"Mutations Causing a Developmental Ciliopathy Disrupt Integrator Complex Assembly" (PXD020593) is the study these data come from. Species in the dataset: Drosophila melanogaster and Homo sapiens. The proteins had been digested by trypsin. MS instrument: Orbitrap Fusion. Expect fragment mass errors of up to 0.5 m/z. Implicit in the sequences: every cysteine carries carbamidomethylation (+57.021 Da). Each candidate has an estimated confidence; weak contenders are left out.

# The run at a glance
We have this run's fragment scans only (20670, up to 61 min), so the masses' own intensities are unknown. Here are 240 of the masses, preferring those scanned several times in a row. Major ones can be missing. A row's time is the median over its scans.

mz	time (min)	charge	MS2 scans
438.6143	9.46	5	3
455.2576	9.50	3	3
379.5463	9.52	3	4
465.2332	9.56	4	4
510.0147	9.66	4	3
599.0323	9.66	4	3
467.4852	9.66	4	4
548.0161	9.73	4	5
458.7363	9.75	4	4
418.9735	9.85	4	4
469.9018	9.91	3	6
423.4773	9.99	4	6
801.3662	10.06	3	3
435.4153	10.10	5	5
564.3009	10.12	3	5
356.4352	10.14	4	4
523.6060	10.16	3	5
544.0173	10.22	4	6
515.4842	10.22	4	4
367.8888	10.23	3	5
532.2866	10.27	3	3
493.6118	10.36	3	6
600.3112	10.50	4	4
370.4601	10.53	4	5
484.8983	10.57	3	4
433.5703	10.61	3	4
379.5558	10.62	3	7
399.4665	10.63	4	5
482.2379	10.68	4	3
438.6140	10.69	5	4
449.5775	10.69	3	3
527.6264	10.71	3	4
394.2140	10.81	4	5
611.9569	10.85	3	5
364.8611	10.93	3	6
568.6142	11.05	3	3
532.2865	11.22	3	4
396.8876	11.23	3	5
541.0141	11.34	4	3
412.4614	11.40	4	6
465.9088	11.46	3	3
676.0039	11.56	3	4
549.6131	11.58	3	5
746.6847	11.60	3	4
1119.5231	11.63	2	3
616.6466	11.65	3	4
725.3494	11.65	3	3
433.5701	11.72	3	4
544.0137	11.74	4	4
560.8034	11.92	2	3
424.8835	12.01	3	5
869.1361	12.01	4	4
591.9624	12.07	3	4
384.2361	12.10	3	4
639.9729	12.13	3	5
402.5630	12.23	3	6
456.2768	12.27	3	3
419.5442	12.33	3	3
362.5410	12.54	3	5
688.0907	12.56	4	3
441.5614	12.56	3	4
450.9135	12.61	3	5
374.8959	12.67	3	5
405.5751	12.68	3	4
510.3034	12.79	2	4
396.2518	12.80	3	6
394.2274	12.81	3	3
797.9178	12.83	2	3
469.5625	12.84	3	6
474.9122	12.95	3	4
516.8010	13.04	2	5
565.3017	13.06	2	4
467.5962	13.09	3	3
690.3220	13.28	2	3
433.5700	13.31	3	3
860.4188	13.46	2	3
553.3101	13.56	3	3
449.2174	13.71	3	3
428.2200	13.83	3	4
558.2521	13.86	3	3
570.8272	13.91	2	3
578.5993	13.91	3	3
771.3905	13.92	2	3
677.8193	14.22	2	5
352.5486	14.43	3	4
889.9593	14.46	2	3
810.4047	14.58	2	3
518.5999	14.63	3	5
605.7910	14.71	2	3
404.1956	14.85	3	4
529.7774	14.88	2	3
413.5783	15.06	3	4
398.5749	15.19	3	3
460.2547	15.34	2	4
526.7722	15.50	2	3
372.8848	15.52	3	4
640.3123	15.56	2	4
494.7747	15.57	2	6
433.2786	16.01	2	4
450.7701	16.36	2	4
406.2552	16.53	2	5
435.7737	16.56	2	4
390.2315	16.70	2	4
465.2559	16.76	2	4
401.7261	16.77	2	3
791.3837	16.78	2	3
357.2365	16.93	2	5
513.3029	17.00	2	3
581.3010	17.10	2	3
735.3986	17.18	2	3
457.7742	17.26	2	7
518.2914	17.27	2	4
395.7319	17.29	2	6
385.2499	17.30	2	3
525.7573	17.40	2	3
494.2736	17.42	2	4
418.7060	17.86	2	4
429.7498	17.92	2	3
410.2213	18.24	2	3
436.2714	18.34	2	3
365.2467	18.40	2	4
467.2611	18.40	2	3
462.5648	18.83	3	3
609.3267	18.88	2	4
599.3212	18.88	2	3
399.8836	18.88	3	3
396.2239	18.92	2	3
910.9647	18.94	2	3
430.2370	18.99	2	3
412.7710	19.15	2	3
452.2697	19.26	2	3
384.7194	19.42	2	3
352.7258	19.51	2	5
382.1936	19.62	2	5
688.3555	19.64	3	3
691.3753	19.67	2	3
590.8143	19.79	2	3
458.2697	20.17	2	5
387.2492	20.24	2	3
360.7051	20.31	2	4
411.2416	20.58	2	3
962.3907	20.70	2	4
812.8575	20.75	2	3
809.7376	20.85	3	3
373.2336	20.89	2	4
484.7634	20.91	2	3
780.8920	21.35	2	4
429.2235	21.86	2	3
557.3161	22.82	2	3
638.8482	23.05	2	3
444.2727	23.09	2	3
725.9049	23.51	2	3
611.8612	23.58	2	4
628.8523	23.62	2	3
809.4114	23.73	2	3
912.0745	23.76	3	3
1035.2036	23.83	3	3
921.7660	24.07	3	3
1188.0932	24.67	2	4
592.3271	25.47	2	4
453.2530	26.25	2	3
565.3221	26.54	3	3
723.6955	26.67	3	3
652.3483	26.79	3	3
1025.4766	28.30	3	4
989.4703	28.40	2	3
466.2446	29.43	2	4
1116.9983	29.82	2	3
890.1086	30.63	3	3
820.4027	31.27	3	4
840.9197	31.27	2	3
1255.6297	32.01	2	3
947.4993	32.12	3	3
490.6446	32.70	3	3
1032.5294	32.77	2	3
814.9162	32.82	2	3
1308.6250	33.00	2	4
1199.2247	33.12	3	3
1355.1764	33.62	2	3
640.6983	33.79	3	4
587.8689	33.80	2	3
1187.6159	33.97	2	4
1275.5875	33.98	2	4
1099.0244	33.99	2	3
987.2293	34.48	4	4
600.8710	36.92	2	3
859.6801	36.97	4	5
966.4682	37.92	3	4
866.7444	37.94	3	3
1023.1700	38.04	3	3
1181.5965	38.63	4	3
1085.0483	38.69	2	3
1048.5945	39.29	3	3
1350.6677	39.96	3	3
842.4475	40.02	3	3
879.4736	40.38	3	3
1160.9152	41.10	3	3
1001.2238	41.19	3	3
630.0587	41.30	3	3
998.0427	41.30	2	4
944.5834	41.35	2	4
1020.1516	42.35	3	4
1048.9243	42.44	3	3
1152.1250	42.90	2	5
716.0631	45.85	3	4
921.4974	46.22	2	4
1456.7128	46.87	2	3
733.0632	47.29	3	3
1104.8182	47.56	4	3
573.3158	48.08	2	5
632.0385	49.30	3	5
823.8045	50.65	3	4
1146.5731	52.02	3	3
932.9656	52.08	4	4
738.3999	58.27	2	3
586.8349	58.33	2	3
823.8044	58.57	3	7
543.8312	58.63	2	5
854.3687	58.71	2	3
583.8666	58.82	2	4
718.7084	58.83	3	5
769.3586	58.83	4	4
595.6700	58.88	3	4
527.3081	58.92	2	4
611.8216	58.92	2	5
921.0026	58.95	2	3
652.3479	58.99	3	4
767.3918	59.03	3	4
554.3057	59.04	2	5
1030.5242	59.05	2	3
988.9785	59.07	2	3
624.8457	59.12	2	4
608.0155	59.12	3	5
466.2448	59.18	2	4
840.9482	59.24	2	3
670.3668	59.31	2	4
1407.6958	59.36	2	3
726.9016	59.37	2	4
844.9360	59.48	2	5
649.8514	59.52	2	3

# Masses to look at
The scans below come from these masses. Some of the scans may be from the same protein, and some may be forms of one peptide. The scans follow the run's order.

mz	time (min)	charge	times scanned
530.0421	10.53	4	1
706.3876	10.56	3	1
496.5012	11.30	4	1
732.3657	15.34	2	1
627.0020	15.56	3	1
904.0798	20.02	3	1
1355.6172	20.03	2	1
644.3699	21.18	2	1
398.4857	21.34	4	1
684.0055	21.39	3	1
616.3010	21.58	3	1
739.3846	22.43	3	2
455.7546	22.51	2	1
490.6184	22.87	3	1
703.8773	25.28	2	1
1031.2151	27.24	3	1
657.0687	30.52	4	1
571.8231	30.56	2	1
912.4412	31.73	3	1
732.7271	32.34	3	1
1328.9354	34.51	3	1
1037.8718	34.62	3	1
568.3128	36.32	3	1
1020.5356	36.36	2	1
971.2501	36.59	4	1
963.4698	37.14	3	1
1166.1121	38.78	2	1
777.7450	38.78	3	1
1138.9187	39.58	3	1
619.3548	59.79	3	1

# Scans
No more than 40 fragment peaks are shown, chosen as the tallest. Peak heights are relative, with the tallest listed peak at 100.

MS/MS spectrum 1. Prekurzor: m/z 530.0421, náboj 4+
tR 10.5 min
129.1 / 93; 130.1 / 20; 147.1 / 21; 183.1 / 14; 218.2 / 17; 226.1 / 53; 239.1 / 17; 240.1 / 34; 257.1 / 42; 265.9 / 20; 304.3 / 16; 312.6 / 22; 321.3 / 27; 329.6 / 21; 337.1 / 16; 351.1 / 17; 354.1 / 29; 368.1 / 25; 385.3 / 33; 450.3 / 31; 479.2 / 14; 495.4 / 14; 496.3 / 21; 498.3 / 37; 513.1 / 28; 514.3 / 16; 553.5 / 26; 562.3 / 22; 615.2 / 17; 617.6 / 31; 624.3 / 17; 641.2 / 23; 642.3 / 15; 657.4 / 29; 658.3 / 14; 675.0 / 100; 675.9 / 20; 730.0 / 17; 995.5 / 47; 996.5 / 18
Candidates, best first:
1) KQQQQQPQQPIQKPDVAK - 99%
From: RAB6-interacting golgin (Gorab, Q8IQQ4)
Assigned peaks:
129.1	b2++ or y1-H2O
147.1	y1
218.2	y2
239.1	b2-H2O
240.1	b2-NH3
257.1	b2
321.3	b5++
368.1	b3-NH3
385.3	b3 or b6++
450.3	y12+++
495.4	b4-H2O
496.3	b4-NH3
498.3	y9++
513.1	b4
624.3	b5-NH3
641.2	b5
657.4	y6
658.3	y6 isotope
675.0	y12++
730.0	y13-H2O++
995.5	y9 or y17++

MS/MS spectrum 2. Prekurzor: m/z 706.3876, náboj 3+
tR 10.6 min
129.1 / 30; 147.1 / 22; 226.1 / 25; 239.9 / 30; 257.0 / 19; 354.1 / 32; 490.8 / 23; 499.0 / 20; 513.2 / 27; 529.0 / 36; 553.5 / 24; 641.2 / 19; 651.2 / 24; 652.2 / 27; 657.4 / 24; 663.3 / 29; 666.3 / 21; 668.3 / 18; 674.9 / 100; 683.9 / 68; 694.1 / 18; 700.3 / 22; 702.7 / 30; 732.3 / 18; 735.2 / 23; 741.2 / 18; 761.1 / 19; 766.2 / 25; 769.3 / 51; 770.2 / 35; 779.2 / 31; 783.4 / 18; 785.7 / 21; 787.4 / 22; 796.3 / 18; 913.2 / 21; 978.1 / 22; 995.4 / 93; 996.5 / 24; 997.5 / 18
Same neutral mass as scan 1, in a different charge state and at about the same time. Recurring here: that scan's b4, b5, y1, y6 and y12++.
Candidates, best first:
1) KQQQQQPQQPIQKPDVAK - 99%
From: RAB6-interacting golgin (Gorab, Q8IQQ4)
Assigned peaks:
129.1	y1-H2O or b2++
147.1	y1
257.0	b2 or b4++
513.2	b4
529.0	y5
641.2	b5
657.4	y6
674.9	y12++
769.3	b6
995.4	y9 or y17++

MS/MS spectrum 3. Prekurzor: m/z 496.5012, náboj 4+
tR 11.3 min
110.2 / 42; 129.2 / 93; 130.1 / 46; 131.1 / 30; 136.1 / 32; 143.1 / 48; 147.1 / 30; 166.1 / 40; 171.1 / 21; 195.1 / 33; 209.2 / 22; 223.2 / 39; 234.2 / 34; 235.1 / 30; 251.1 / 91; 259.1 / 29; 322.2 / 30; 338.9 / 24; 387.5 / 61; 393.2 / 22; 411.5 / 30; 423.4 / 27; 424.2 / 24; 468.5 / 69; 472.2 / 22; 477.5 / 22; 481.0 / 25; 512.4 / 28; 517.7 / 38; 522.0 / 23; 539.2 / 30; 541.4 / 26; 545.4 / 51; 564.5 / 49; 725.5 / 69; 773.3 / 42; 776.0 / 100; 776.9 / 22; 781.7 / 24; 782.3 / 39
Candidates, best first:
1) LHAVDTDAHIHPHYSAAK - 99%
From: GST-containing FLYWCH zinc-finger protein (gfzf, Q6NP69)
Assigned peaks:
136.1	immonium Y
147.1	y1
223.2	a2
251.1	b2
322.2	b3
338.9	y6++
411.5	y11+++
481.0	b9++
512.4	y9++
539.2	y5
773.3	y7
782.3	y14++

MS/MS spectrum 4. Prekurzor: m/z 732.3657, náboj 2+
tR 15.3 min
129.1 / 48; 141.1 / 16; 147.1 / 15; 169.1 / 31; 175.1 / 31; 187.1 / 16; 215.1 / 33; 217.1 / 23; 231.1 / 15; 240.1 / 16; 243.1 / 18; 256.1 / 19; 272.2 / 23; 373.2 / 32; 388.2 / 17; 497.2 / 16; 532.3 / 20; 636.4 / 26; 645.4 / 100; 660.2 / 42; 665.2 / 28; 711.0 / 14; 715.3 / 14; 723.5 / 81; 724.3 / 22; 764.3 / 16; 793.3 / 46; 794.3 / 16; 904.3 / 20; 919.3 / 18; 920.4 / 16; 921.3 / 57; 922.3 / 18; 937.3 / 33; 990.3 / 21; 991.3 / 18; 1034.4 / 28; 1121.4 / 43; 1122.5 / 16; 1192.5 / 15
Candidates, best first:
1) SSPASLQQNYNVR - 99%
From: Transcriptional coactivator yorkie (yki, Q45VV3)
Assigned peaks:
147.1	a2
175.1	y1
256.1	y2-H2O
388.2	y3
636.4	y11-H2O++
645.4	y11++
665.2	y5
723.5	prec-H2O++
724.3	prec-NH3++
793.3	y6
794.3	y6 isotope
904.3	y7-NH3
921.3	y7
922.3	y7 isotope
1034.4	y8
1121.4	y9
1122.5	y9 isotope
1192.5	y10

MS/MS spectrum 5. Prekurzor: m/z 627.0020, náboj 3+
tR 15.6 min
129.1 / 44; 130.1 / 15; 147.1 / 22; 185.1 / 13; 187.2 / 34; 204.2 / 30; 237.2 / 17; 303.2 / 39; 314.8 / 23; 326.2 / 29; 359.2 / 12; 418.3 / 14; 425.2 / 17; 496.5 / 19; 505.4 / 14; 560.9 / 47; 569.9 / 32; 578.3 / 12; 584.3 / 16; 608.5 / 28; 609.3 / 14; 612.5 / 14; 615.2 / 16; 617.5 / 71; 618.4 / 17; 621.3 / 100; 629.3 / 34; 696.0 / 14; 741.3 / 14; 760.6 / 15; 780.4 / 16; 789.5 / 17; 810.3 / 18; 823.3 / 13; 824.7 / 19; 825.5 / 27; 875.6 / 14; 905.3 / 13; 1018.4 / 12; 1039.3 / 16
Candidates, best first:
1) ETEELRHDKIPLDVGK - 99%
From: Multiprotein bridging factor 1, isoform E (mbf1, M9PFR6)
Assigned peaks:
129.1	y1-H2O
147.1	y1
187.2	y2-NH3
204.2	y2
303.2	y3
314.8	y6++
418.3	y4
560.9	b9-H2O++ or y10++
569.9	b9++
584.3	b5-H2O or y15+++
617.5	b10-H2O++
621.3	prec-H2O+++
696.0	y12++
741.3	y7 or b6-NH3
760.6	y13++
875.6	y15++

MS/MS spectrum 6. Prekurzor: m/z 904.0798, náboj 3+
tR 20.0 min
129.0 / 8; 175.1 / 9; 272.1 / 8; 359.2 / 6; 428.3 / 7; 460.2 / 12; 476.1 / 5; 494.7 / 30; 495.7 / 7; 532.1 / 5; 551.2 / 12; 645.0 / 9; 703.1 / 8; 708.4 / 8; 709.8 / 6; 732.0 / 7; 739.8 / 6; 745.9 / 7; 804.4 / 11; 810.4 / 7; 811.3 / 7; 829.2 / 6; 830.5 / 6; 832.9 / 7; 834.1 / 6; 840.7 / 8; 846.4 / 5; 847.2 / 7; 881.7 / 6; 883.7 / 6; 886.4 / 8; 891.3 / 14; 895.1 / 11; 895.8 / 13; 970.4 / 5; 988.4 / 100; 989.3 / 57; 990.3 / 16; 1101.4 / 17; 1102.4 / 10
Candidates, best first:
1) ISGGDSQTTSSTDDGSILPSTQDTSPR - 90%
From: RAB6-interacting golgin (Gorab, Q8IQQ4)
Assigned peaks:
175.1	y1
272.1	y2
359.2	y3
460.2	y4
494.7	y9++
551.2	y10++
703.1	y6
739.8	b16-H2O++
804.4	y7
829.2	b9-H2O
847.2	b9
891.3	y8
970.4	y9-H2O
988.4	y9
989.3	y9 isotope
1101.4	y10
1102.4	y10 isotope

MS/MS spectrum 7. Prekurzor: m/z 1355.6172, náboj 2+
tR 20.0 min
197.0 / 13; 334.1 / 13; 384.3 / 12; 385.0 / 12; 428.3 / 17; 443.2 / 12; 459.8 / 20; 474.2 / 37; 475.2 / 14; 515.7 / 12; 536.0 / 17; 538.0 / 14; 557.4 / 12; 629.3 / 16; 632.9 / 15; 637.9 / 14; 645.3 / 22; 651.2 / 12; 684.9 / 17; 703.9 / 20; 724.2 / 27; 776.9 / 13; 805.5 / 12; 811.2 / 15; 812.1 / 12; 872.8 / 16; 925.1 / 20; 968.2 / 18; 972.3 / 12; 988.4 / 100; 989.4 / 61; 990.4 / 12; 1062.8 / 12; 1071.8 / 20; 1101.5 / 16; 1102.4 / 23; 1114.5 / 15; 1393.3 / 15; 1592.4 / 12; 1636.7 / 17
Candidates, best first:
1) ISGGDSQTTSSTDDGSILPSTQDTSPR - 60%
2) other - 40%
From: RAB6-interacting golgin (Gorab, Q8IQQ4), if the peptide is right
Assigned peaks:
443.2	y4-NH3
645.3	b7
988.4	y9
989.4	y9 isotope
1101.5	y10

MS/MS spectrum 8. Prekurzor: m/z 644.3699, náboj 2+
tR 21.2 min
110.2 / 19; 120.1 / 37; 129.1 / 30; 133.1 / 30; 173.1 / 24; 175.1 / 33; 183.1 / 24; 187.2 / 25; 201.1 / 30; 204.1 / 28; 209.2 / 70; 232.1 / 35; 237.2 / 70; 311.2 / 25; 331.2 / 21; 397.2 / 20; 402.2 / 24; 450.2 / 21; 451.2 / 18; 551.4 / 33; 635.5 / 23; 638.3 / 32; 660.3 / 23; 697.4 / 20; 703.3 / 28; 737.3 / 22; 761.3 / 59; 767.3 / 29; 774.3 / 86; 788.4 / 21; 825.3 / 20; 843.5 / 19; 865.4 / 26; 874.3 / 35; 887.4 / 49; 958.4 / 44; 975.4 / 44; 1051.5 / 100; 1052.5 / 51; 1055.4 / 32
Candidates, best first:
1) HVWQVGPPVLR - 99%
From: Nuclear pore complex protein Nup88 (mbo, Q9GYU8)
Assigned peaks:
175.1	y1
209.2	a2
237.2	b2
551.4	b4
635.5	prec-H2O++
638.3	y6
737.3	y7
865.4	y8
1051.5	y9
1052.5	y9 isotope

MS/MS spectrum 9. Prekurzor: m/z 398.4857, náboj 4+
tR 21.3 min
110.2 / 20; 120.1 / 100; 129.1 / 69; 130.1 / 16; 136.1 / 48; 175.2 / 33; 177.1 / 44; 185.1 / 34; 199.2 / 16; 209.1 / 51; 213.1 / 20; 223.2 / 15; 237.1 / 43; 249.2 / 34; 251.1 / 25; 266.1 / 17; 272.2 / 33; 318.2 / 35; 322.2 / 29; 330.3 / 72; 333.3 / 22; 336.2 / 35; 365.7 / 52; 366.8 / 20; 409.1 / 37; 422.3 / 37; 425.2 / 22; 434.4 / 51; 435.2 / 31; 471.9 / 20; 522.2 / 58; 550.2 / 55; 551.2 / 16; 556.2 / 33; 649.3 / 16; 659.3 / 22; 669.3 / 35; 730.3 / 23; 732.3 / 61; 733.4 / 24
Candidates, best first:
1) HVVVDVVLAHIHPR - 99%
From: GST-containing FLYWCH zinc-finger protein (gfzf, Q6NP69)
Assigned peaks:
175.2	y1
209.1	a2
237.1	b2
272.2	y2
330.3	y5++
336.2	b3
365.7	y6++ or b7-H2O++
409.1	y3
422.3	y7++
471.9	y8++
522.2	y4
550.2	b5
551.2	b5 isotope
649.3	b6
659.3	y5
730.3	y6

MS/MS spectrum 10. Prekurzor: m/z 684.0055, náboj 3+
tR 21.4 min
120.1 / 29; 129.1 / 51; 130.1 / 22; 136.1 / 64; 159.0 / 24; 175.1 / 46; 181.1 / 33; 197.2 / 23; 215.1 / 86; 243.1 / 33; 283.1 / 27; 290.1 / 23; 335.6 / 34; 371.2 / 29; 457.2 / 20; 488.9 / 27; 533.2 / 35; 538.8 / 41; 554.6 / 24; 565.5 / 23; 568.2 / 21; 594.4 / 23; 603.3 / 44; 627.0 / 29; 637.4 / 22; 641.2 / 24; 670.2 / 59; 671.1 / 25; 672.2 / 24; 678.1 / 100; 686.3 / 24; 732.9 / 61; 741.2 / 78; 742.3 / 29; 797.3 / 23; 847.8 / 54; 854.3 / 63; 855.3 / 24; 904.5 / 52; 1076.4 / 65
Candidates, best first:
1) ELLTEHLCTVIAHNEDR - 99%
From: RAB6-interacting golgin (Gorab, Q8IQQ4)
Assigned peaks:
175.1	y1
215.1	a2
243.1	b2
290.1	y2
335.6	y5++
371.2	y6++
457.2	b4
488.9	y12+++
533.2	y4
565.5	y14+++
568.2	b5-H2O
603.3	y15+++
641.2	y16+++
670.2	y5
671.1	y5 isotope
678.1	prec-H2O+++
732.9	y12++
741.2	y6
742.3	y6 isotope
797.3	y13++
847.8	y14++
854.3	y7
855.3	y7 isotope
904.5	y15++

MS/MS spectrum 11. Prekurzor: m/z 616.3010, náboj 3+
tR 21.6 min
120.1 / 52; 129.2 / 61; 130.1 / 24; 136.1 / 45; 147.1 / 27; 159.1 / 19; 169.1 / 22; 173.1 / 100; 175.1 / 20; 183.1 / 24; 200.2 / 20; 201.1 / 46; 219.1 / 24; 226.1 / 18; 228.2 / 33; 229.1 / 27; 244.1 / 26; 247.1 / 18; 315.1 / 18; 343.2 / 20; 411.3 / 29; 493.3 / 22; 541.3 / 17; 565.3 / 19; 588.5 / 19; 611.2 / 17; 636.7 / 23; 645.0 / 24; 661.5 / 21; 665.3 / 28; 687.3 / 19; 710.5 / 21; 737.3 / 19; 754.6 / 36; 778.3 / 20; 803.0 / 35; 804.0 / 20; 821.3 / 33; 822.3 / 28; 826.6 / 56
Candidates, best first:
1) LNEAMSSYDVADKLYK - 90%
From: Ctr9, isoform A (Ctr9, Q7K0X3)
Assigned peaks:
129.2	y1-H2O
136.1	immonium Y
147.1	y1
200.2	a2
228.2	b2
411.3	b4-NH3
541.3	b5-H2O
645.0	y11++
710.5	y12++
737.3	y6

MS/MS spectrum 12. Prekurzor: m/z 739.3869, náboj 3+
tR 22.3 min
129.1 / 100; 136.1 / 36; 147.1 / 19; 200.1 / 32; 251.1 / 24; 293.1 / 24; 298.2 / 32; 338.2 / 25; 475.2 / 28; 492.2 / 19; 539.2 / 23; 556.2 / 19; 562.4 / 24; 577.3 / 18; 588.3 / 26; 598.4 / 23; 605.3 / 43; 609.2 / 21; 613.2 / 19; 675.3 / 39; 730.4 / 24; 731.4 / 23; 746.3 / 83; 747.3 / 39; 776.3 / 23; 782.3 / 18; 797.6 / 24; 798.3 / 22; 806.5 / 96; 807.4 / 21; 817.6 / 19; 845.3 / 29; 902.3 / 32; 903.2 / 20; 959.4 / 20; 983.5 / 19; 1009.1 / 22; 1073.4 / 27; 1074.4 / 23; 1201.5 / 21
Candidates, best first:
1) AKYEIPAEIQNNVASLHYR - 99%
From: Ctr9, isoform A (Ctr9, Q7K0X3)
Assigned peaks:
136.1	immonium Y
200.1	b2
338.2	y2
475.2	y3
492.2	b4
588.3	y4
605.3	b5
675.3	y5
746.3	y6
747.3	y6 isotope
806.5	y14++
845.3	y7
902.3	b8
903.2	b8 isotope
959.4	y8
1009.1	y17++
1073.4	y9
1074.4	y9 isotope
1201.5	y10

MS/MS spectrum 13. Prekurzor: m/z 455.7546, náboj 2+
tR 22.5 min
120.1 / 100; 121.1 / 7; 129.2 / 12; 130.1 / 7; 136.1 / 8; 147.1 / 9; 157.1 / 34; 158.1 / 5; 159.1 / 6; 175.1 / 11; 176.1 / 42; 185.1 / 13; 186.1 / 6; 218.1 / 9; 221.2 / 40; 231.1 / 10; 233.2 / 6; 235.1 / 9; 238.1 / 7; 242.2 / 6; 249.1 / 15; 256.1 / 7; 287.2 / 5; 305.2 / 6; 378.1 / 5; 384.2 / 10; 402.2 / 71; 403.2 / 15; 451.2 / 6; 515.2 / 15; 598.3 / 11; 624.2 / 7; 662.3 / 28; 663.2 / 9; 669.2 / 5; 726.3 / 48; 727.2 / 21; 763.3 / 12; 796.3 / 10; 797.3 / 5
Candidates, best first:
1) FTFLPSAK - 99%
From: GST-containing FLYWCH zinc-finger protein (gfzf, Q6NP69)
Assigned peaks:
129.2	y1-H2O
147.1	y1
218.1	y2
221.2	a2
231.1	b2-H2O
249.1	b2
287.2	y3-H2O
305.2	y3
378.1	b3-H2O
384.2	y4-H2O
402.2	y4
403.2	y4 isotope
515.2	y5
662.3	y6
663.2	y6 isotope
763.3	y7

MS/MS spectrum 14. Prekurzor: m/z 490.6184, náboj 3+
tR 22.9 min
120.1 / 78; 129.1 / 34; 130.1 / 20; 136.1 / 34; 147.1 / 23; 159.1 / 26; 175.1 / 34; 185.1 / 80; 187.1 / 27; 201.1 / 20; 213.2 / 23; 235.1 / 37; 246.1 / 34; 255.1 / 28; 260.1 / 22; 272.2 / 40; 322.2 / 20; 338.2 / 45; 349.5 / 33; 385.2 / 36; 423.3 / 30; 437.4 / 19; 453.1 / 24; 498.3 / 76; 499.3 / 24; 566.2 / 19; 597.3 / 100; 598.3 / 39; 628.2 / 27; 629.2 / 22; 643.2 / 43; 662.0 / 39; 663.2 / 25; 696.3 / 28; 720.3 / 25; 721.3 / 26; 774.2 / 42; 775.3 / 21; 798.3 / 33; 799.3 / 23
Candidates, best first:
1) FNRPQMVVLLPR - 99%
From: ATP-dependent DNA helicase II subunit 2 (ku80, L0CQ20)
Assigned peaks:
120.1	immonium F
175.1	y1
255.1	y2-NH3
272.2	y2
322.2	b5++
385.2	y3
437.4	b7++
498.3	y4
499.3	y4 isotope
597.3	y5
598.3	y5 isotope
643.2	b5
662.0	y11++
696.3	y6
774.2	b6
775.3	b6 isotope

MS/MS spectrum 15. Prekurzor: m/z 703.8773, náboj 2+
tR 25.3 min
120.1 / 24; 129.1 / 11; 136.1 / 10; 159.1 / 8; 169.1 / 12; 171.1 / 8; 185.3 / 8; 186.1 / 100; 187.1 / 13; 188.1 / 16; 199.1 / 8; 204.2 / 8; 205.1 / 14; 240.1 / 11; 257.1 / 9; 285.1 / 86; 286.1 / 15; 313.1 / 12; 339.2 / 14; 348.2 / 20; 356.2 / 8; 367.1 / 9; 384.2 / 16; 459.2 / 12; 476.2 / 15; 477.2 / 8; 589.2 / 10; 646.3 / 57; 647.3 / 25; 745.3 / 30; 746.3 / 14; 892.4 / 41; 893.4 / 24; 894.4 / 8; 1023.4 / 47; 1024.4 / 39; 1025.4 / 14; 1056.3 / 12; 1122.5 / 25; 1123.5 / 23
Candidates, best first:
1) ANVVMFVGLQGSGK - 99%
From: Signal recognition particle 54 kDa protein (Srp54k, Q9V3D9)
Assigned peaks:
120.1	immonium F
129.1	y1-H2O
169.1	b2-NH3
186.1	b2 or y2-H2O
204.2	y2
257.1	a3
285.1	b3
348.2	y4
356.2	a4
367.1	b4-NH3
384.2	b4
459.2	y5-NH3
476.2	y5
589.2	y6
646.3	y7
647.3	y7 isotope
745.3	y8
746.3	y8 isotope
892.4	y9
893.4	y9 isotope
1023.4	y10
1024.4	y10 isotope
1122.5	y11
1123.5	y11 isotope

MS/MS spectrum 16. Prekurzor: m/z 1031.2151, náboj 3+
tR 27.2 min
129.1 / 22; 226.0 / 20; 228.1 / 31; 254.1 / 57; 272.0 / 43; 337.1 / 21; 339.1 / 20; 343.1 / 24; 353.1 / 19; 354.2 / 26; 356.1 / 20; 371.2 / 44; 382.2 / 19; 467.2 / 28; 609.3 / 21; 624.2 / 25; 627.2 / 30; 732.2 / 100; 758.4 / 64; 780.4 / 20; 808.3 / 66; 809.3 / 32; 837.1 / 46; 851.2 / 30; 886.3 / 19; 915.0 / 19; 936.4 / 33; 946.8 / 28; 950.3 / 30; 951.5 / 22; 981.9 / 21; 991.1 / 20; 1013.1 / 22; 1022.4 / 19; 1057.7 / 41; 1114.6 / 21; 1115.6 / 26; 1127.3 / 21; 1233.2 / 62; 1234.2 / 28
Candidates, best first:
1) ASIVQQPDGQSPIAAIPQLQIQPSPQHSR - 90%
From: Transcriptional coactivator yorkie (yki, Q45VV3)
Assigned peaks:
254.1	b3-H2O
272.0	b3
343.1	a4
353.1	b4-H2O
356.1	y6++
371.2	b4
382.2	y3-NH3
609.3	b6-H2O
624.2	y5
627.2	b6
732.2	b15++
758.4	y13++
780.4	b16-H2O++ or b16-NH3++
808.3	y7
809.3	y7 isotope
837.1	b17++
886.3	y16++
936.4	y8
981.9	y18-H2O++
991.1	y18++
1013.1	b20-H2O++
1022.4	b20++
1127.3	y21++
1233.2	y23++

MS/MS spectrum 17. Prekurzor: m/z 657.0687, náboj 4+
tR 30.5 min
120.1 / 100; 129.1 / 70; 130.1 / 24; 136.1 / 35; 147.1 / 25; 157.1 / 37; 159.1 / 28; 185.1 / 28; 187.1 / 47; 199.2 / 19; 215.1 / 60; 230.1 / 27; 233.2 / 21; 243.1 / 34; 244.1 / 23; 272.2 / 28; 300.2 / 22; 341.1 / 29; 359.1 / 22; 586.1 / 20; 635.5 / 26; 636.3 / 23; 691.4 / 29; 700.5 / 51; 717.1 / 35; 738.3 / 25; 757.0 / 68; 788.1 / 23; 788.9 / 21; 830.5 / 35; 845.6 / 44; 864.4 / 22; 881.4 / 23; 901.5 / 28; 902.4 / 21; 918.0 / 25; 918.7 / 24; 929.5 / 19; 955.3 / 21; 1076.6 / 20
Candidates, best first:
1) QSCIDFNTFLEYDKFAEELKK - 90%
From: ATP-dependent DNA helicase II subunit 2 (ku80, L0CQ20)
Assigned peaks:
120.1	immonium F
129.1	y1-H2O
136.1	immonium Y
147.1	y1
199.2	b2-NH3
359.1	b3-NH3 or y6++
586.1	b5-H2O
691.4	y11-H2O++
700.5	y11++
717.1	y6
757.0	y12++
830.5	y13++
864.4	y7
881.4	b14++ or y14++
955.3	b15++

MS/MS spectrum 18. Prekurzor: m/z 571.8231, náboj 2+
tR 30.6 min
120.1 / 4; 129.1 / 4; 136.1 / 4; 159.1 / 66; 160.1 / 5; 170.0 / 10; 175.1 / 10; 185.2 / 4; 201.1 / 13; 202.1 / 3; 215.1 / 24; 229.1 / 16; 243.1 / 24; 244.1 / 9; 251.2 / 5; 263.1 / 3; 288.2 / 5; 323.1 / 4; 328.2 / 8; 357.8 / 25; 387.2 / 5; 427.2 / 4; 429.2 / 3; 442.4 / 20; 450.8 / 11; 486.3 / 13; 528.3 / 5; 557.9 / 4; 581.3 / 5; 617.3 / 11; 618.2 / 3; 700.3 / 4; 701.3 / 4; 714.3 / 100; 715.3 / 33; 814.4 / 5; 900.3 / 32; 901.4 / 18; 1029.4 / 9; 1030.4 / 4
Candidates, best first:
1) IEWPMVVLR - 99%
From: Nuclear pore complex protein Nup88 (mbo, Q9GYU8)
Assigned peaks:
159.1	immonium W
175.1	y1
215.1	a2
243.1	b2
288.2	y2
357.8	y6++
387.2	y3
429.2	b3
450.8	y7++
486.3	y4
617.3	y5
618.2	y5 isotope
714.3	y6
715.3	y6 isotope
900.3	y7
901.4	y7 isotope
1029.4	y8
1030.4	y8 isotope

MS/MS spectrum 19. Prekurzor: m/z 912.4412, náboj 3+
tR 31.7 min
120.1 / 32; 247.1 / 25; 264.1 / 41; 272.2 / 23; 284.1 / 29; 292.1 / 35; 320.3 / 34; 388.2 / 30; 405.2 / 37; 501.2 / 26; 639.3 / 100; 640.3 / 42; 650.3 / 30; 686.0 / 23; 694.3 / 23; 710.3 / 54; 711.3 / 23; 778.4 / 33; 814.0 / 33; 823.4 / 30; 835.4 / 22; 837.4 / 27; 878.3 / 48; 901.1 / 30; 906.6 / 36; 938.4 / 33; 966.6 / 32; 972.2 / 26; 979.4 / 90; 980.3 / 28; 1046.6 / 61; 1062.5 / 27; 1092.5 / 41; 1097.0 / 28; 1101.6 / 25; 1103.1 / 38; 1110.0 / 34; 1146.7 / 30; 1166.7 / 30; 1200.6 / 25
Candidates, best first:
1) SGANNSLCDFGELAVDFDIAPAAKPR - 99%
From: Nuclear pore complex protein Nup88 (mbo, Q9GYU8)
Assigned peaks:
120.1	immonium F
272.2	y2
320.3	y6++
639.3	y6
640.3	y6 isotope
650.3	y12++
686.0	y13++
710.3	y7
711.3	y7 isotope
823.4	y8
835.4	y16++
906.6	prec-H2O+++
938.4	y9
966.6	y18++
1046.6	y19++
1103.1	y20++
1146.7	y21++
1200.6	y11

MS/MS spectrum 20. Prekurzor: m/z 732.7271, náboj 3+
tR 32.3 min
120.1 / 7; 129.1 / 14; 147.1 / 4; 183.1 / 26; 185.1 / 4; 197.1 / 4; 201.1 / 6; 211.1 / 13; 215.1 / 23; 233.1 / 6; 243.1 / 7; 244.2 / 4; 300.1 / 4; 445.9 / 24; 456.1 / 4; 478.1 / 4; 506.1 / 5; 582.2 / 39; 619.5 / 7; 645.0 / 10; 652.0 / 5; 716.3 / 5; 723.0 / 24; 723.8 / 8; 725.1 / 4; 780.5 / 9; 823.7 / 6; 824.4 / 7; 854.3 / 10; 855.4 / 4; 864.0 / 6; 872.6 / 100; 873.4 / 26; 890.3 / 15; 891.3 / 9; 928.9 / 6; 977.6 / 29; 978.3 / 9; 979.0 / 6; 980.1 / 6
Candidates, best first:
1) EIPLPSDGVGLIDPISDFRR - 90%
From: ATP-dependent DNA helicase II subunit 2 (ku80, L0CQ20)
Assigned peaks:
120.1	immonium F
215.1	a2
243.1	b2
445.9	y7++
478.1	y3
582.2	y16+++
619.5	b6-H2O
645.0	y11++ or b13-H2O++
723.0	y13++
780.5	y14++
872.6	y16++
890.3	y7 or b9-H2O
928.9	y17++
977.6	y18++

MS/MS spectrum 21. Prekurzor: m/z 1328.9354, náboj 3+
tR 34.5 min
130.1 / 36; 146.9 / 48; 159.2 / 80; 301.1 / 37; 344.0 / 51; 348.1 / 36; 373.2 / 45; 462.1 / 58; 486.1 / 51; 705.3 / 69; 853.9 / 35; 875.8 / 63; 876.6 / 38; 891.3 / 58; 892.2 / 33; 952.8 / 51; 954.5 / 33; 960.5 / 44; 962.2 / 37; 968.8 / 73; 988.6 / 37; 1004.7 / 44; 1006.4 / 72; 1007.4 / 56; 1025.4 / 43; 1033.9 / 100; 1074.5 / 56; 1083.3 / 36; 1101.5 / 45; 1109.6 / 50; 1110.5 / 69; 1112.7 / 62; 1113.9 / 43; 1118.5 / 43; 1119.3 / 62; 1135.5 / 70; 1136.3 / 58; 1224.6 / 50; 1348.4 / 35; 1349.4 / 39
Candidates, best first:
1) IEEAVDHPVEETTNWADEVAAETVGGVEDWNEDTVK as its M+1 isotope - 85%
2) other - 15%
From: Small ribosomal subunit protein uS2 (sta, P38979)
Assigned peaks:
146.9	y1
159.2	immonium W
344.0	a3
462.1	y4
705.3	y6
875.8	b15++
891.3	y7 or b8
968.8	b17++
1006.4	y8
1007.4	y8 isotope
1033.9	b18++
1083.3	b19++
1118.5	b20++
1119.3	b10
1135.5	y9
1136.3	y9 isotope
1348.4	y12
1349.4	b12

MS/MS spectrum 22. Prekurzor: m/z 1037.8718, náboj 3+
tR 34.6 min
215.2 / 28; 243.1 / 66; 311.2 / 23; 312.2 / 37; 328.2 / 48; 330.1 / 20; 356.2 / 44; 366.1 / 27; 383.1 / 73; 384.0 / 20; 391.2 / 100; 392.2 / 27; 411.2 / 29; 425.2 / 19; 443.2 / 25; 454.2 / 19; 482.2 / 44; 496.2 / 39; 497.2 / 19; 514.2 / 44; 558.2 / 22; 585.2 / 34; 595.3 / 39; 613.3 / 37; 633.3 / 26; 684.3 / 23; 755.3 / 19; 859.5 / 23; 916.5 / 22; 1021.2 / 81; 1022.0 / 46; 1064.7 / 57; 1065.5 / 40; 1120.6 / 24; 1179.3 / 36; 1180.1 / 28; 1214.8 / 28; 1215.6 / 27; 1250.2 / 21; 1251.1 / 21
Candidates, best first:
1) GGGALSAVAATQSPIIFIGTGEHIDDLEPFK - 90%
From: Signal recognition particle 54 kDa protein (Srp54k, Q9V3D9)
Assigned peaks:
215.2	a4
243.1	b4
328.2	a5
356.2	b5
391.2	y3
392.2	y3 isotope
425.2	b6-H2O
443.2	b6
496.2	b7-H2O
514.2	b7
595.3	b8-H2O
613.3	b8
633.3	y5
684.3	b9
755.3	b10
859.5	y15++
916.5	y16++
1021.2	y18++
1064.7	y19++
1179.3	y21++
1214.8	y22++
1250.2	y23++

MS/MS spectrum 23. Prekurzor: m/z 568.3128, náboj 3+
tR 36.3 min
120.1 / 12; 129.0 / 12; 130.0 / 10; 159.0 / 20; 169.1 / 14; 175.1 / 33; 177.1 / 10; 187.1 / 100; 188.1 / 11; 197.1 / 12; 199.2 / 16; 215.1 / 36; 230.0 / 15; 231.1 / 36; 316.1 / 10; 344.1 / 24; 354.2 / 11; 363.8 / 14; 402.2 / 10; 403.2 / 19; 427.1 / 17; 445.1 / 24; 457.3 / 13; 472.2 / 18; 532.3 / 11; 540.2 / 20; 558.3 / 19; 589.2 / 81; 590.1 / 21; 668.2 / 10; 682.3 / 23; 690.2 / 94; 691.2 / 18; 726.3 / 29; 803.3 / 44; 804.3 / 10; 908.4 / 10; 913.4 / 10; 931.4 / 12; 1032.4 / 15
Candidates, best first:
1) TITEILTQLTGEIDR - 99%
From: Nuclear pore complex protein Nup88 (mbo, Q9GYU8)
Assigned peaks:
175.1	y1
187.1	a2
197.1	b2-H2O
215.1	b2
316.1	b3
402.2	y7++
403.2	y3
427.1	b4-H2O
445.1	b4
457.3	y8-H2O++
532.3	y4
540.2	b5-H2O
558.3	b5
589.2	y5
590.1	y5 isotope
690.2	y6
691.2	y6 isotope
803.3	y7
804.3	y7 isotope
913.4	y8-H2O
931.4	y8
1032.4	y9

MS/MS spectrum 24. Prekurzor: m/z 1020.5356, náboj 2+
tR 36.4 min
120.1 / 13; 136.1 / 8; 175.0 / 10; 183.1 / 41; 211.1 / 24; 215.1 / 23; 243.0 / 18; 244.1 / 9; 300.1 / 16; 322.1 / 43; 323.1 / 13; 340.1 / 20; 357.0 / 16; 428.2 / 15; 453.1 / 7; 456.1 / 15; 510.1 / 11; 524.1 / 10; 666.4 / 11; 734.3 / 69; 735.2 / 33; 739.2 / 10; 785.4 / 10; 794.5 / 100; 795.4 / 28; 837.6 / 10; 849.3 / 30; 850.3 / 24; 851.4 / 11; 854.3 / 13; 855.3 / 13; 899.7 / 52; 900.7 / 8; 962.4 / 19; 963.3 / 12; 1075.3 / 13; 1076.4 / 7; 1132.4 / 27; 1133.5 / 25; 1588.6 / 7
Relative to scan 20, the neutral mass is about 156.10 Da lighter. Shared peaks include scan 20's b2. Shifted by that mass, divided by the ion's charge: that scan's y3 to 322.1 (y2 here), y16++ to 794.5 (y15++ here), y18++ to 899.7 (y17++ here).
Candidates, best first:
1) EIPLPSDGVGLIDPISDFR - 99%
From: ATP-dependent DNA helicase II subunit 2 (ku80, L0CQ20)
Assigned peaks:
120.1	immonium F
175.0	y1
215.1	a2
243.0	b2
322.1	y2
340.1	b3
453.1	b4
524.1	y4
734.3	y6
735.2	y6 isotope
785.4	y15-H2O++
794.5	y15++
849.3	y7
899.7	y17++
962.4	y8
963.3	y8 isotope
1075.3	y9
1076.4	y9 isotope
1132.4	y10

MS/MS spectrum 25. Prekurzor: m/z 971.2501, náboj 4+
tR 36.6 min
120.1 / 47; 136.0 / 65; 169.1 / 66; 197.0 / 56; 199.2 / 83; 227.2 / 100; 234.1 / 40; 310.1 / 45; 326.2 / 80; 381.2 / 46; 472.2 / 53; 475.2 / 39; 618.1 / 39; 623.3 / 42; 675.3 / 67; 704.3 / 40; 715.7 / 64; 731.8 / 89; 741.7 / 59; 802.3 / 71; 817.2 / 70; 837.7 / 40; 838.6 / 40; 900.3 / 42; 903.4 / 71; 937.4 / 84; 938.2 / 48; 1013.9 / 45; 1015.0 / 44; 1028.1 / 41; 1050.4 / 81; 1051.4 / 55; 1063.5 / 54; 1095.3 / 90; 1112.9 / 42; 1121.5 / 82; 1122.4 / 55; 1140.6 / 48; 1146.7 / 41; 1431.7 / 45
Candidates, best first:
1) LLVVTDPNTDHQPIMEASYVNIPVIAFTNTDSPLR as its M+1 isotope - 85%
2) other - 15%
From: Small ribosomal subunit protein uS2 (sta, P38979)
Assigned peaks:
120.1	immonium F
136.0	immonium Y
199.2	a2
227.2	b2
326.2	b3
472.2	y4
623.3	b6-H2O
715.7	b13++ or y13++
802.3	y7
903.4	y8
1050.4	y9
1051.4	y9 isotope
1112.9	b20++
1121.5	y10
1122.4	y10 isotope

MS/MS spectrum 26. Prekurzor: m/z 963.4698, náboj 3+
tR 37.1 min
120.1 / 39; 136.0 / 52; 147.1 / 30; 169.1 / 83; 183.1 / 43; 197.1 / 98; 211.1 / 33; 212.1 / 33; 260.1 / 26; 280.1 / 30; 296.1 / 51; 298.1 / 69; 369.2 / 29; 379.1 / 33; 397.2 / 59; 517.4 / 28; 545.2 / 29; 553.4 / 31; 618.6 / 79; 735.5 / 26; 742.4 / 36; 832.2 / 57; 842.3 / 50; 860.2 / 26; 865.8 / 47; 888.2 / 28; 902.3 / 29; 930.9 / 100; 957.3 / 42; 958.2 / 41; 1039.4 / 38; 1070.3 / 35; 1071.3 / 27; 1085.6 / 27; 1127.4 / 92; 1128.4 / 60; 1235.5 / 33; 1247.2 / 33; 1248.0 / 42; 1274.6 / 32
Candidates, best first:
1) MVFHPEFLTSTNPLFGIDYEEFVR - 90%
From: Glycogen [starch] synthase (Glys, Q9VFC8)
Assigned peaks:
120.1	immonium F
136.0	immonium Y
211.1	y3++
742.4	b13-H2O++ or y12++
842.3	y6
860.2	a7
888.2	b7
957.3	y7
1070.3	y8
1071.3	y8 isotope
1127.4	y9
1128.4	y9 isotope
1274.6	y10

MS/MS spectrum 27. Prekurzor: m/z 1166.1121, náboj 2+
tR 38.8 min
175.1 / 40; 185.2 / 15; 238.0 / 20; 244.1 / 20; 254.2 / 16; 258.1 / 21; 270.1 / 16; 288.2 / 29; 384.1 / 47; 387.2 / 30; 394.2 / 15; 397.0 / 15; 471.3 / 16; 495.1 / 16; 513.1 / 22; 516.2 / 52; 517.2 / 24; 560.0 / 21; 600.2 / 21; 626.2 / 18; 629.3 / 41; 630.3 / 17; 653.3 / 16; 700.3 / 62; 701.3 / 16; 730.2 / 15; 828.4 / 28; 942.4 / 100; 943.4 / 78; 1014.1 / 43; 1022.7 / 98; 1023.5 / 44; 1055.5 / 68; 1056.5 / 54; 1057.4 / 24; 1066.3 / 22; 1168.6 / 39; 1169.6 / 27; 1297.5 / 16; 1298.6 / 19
Candidates, best first:
1) LSSPSAQESFELLNQAIEVLR - 99%
From: Nuclear pore complex protein Nup88 (mbo, Q9GYU8)
Assigned peaks:
175.1	y1
270.1	y2-H2O or b3-H2O
288.2	y2 or b3
387.2	y3
516.2	y4
517.2	y4 isotope
629.3	y5
630.3	y5 isotope
653.3	b7-H2O
700.3	y6
701.3	y6 isotope
828.4	y7
942.4	y8
1022.7	y18++
1055.5	y9
1056.5	y9 isotope
1066.3	y19++
1168.6	y10
1169.6	y10 isotope

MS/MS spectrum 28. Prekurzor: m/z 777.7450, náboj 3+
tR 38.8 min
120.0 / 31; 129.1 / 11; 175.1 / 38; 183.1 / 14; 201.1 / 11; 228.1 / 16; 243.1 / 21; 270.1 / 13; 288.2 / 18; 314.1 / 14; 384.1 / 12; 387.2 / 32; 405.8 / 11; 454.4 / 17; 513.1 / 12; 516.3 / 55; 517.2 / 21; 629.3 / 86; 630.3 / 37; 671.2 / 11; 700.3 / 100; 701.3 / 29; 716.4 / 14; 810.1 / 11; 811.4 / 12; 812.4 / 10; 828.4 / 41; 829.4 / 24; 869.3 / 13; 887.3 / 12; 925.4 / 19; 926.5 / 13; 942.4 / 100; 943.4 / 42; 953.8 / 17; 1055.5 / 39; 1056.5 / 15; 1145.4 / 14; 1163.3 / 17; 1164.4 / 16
Same neutral mass as scan 27, in a different charge state and at about the same time. Shared peaks include that scan's y1, y3, y4, y5, y6, y7, y8 and y9.
Candidates, best first:
1) LSSPSAQESFELLNQAIEVLR - 99%
From: Nuclear pore complex protein Nup88 (mbo, Q9GYU8)
Assigned peaks:
120.0	immonium F
175.1	y1
183.1	b2-H2O
201.1	b2
270.1	b3-H2O or y2-H2O
288.2	y2 or b3
387.2	y3
516.3	y4
517.2	y4 isotope
629.3	y5
630.3	y5 isotope
671.2	b7
700.3	y6
701.3	y6 isotope
811.4	y7-NH3
828.4	y7
829.4	y7 isotope
869.3	b9-H2O
887.3	b9
925.4	y8-NH3
926.5	y8-NH3 isotope
942.4	y8
943.4	y8 isotope
1055.5	y9
1056.5	y9 isotope
1145.4	b11-H2O
1163.3	b11

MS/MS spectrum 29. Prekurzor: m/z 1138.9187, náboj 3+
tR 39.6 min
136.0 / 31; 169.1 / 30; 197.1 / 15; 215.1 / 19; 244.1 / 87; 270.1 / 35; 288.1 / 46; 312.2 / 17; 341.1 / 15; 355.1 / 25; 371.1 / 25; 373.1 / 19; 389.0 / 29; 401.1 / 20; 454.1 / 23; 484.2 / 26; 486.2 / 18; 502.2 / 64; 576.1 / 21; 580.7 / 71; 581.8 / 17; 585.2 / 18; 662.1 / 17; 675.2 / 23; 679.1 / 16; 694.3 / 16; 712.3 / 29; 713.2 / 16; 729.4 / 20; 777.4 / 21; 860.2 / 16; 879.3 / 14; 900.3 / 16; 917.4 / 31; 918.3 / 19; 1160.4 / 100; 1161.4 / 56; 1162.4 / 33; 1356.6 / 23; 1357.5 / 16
Candidates, best first:
1) GTEITPLPENLITGYMLGGTPVPYDEAVLEPK - 90%
From: a variant or close relative of ATP-dependent DNA helicase II subunit 2 (ku80, L0CQ20)
Assigned peaks:
136.0	immonium Y
244.1	y2
270.1	b3-H2O
288.1	b3
355.1	y3-H2O
373.1	y3
401.1	b4
484.2	b5-H2O
486.2	y4
502.2	b5
580.7	y10++
585.2	y5
679.1	y12++
694.3	b7-H2O
712.3	b7
713.2	b7 isotope
729.4	y13++
900.3	y8
1160.4	y10
1161.4	y10 isotope
1356.6	y12
1357.5	y12 isotope

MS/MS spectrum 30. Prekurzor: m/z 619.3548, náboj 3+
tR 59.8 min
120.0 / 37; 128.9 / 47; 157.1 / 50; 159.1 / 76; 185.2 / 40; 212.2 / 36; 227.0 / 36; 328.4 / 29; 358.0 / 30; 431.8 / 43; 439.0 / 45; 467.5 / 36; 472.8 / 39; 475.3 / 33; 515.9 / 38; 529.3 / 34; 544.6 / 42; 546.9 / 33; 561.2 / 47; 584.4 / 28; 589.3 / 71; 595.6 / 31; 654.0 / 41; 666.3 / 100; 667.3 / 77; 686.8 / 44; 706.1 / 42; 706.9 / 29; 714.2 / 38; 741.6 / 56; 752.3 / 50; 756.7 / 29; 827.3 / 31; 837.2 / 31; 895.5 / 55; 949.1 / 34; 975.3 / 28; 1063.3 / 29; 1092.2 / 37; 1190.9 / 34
Candidates, best first: no peptide assigned

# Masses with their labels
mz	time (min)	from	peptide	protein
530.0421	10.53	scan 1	KQQQQQPQQPIQKPDVAK	Gorab
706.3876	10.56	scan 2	KQQQQQPQQPIQKPDVAK	Gorab
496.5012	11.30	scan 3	LHAVDTDAHIHPHYSAAK	gfzf
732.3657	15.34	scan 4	SSPASLQQNYNVR	yki
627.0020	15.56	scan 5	ETEELRHDKIPLDVGK	mbf1
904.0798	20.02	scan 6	ISGGDSQTTSSTDDGSILPSTQDTSPR	Gorab
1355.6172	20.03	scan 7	ISGGDSQTTSSTDDGSILPSTQDTSPR (uncertain)	Gorab, if the peptide is right
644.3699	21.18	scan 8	HVWQVGPPVLR	mbo
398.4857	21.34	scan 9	HVVVDVVLAHIHPR	gfzf
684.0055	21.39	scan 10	ELLTEHLCTVIAHNEDR	Gorab
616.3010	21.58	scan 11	LNEAMSSYDVADKLYK	Ctr9
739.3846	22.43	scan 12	AKYEIPAEIQNNVASLHYR	Ctr9
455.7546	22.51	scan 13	FTFLPSAK	gfzf
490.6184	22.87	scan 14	FNRPQMVVLLPR	ku80
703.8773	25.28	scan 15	ANVVMFVGLQGSGK	Srp54k
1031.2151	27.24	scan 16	ASIVQQPDGQSPIAAIPQLQIQPSPQHSR	yki
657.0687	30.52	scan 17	QSCIDFNTFLEYDKFAEELKK	ku80
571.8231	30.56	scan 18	IEWPMVVLR	mbo
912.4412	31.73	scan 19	SGANNSLCDFGELAVDFDIAPAAKPR	mbo
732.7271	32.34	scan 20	EIPLPSDGVGLIDPISDFRR	ku80
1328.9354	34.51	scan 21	IEEAVDHPVEETTNWADEVAAETVGGVEDWNEDTVK as its M+1 isotope	sta
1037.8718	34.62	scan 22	GGGALSAVAATQSPIIFIGTGEHIDDLEPFK	Srp54k
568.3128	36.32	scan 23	TITEILTQLTGEIDR	mbo
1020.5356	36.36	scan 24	EIPLPSDGVGLIDPISDFR	ku80
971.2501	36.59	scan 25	LLVVTDPNTDHQPIMEASYVNIPVIAFTNTDSPLR as its M+1 isotope	sta
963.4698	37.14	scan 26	MVFHPEFLTSTNPLFGIDYEEFVR	Glys
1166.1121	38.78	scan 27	LSSPSAQESFELLNQAIEVLR	mbo
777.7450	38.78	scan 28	LSSPSAQESFELLNQAIEVLR	mbo
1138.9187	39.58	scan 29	GTEITPLPENLITGYMLGGTPVPYDEAVLEPK	a variant or close relative of ku80
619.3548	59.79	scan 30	unassigned	-

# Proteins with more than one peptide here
- Scans 1, 2, 6 and 10: 3 peptides of RAB6-interacting golgin (Gorab, Q8IQQ4). These scans cover residues 60-77, 152-178 and 292-308 of its 338 residues. Scan 7 may belong here too.
- Scans 3, 9 and 13: 3 peptides of GST-containing FLYWCH zinc-finger protein (gfzf, Q6NP69). These scans cover residues 76-89, 219-236 and 363-370 of its 1045 residues.
- Scans 4 and 16: 2 peptides of Transcriptional coactivator yorkie (yki, Q45VV3). These scans cover residues 107-135 and 145-157 of its 395 residues.
- Scans 8, 18, 19, 23, 27 and 28: 5 peptides of Nuclear pore complex protein Nup88 (mbo, Q9GYU8). These scans cover residues 175-211, 244-252, 513-533 and 674-688 of its 702 residues.
- Scans 11 and 12: 2 peptides of Ctr9, isoform A (Ctr9, Q7K0X3). These scans cover residues 445-463 and 506-521 of its 1150 residues.
- Scans 14, 17, 20, 24 and 29: 5 peptides of ATP-dependent DNA helicase II subunit 2 (ku80, L0CQ20) or of its close relatives.
- Scans 15 and 22: 2 peptides of Signal recognition particle 54 kDa protein (Srp54k, Q9V3D9). These scans cover residues 101-114 and 256-286 of its 508 residues.
- Scans 21 and 25: 2 peptides of Small ribosomal subunit protein uS2 (sta, P38979). These scans cover residues 121-155 and 226-261 of its 270 residues.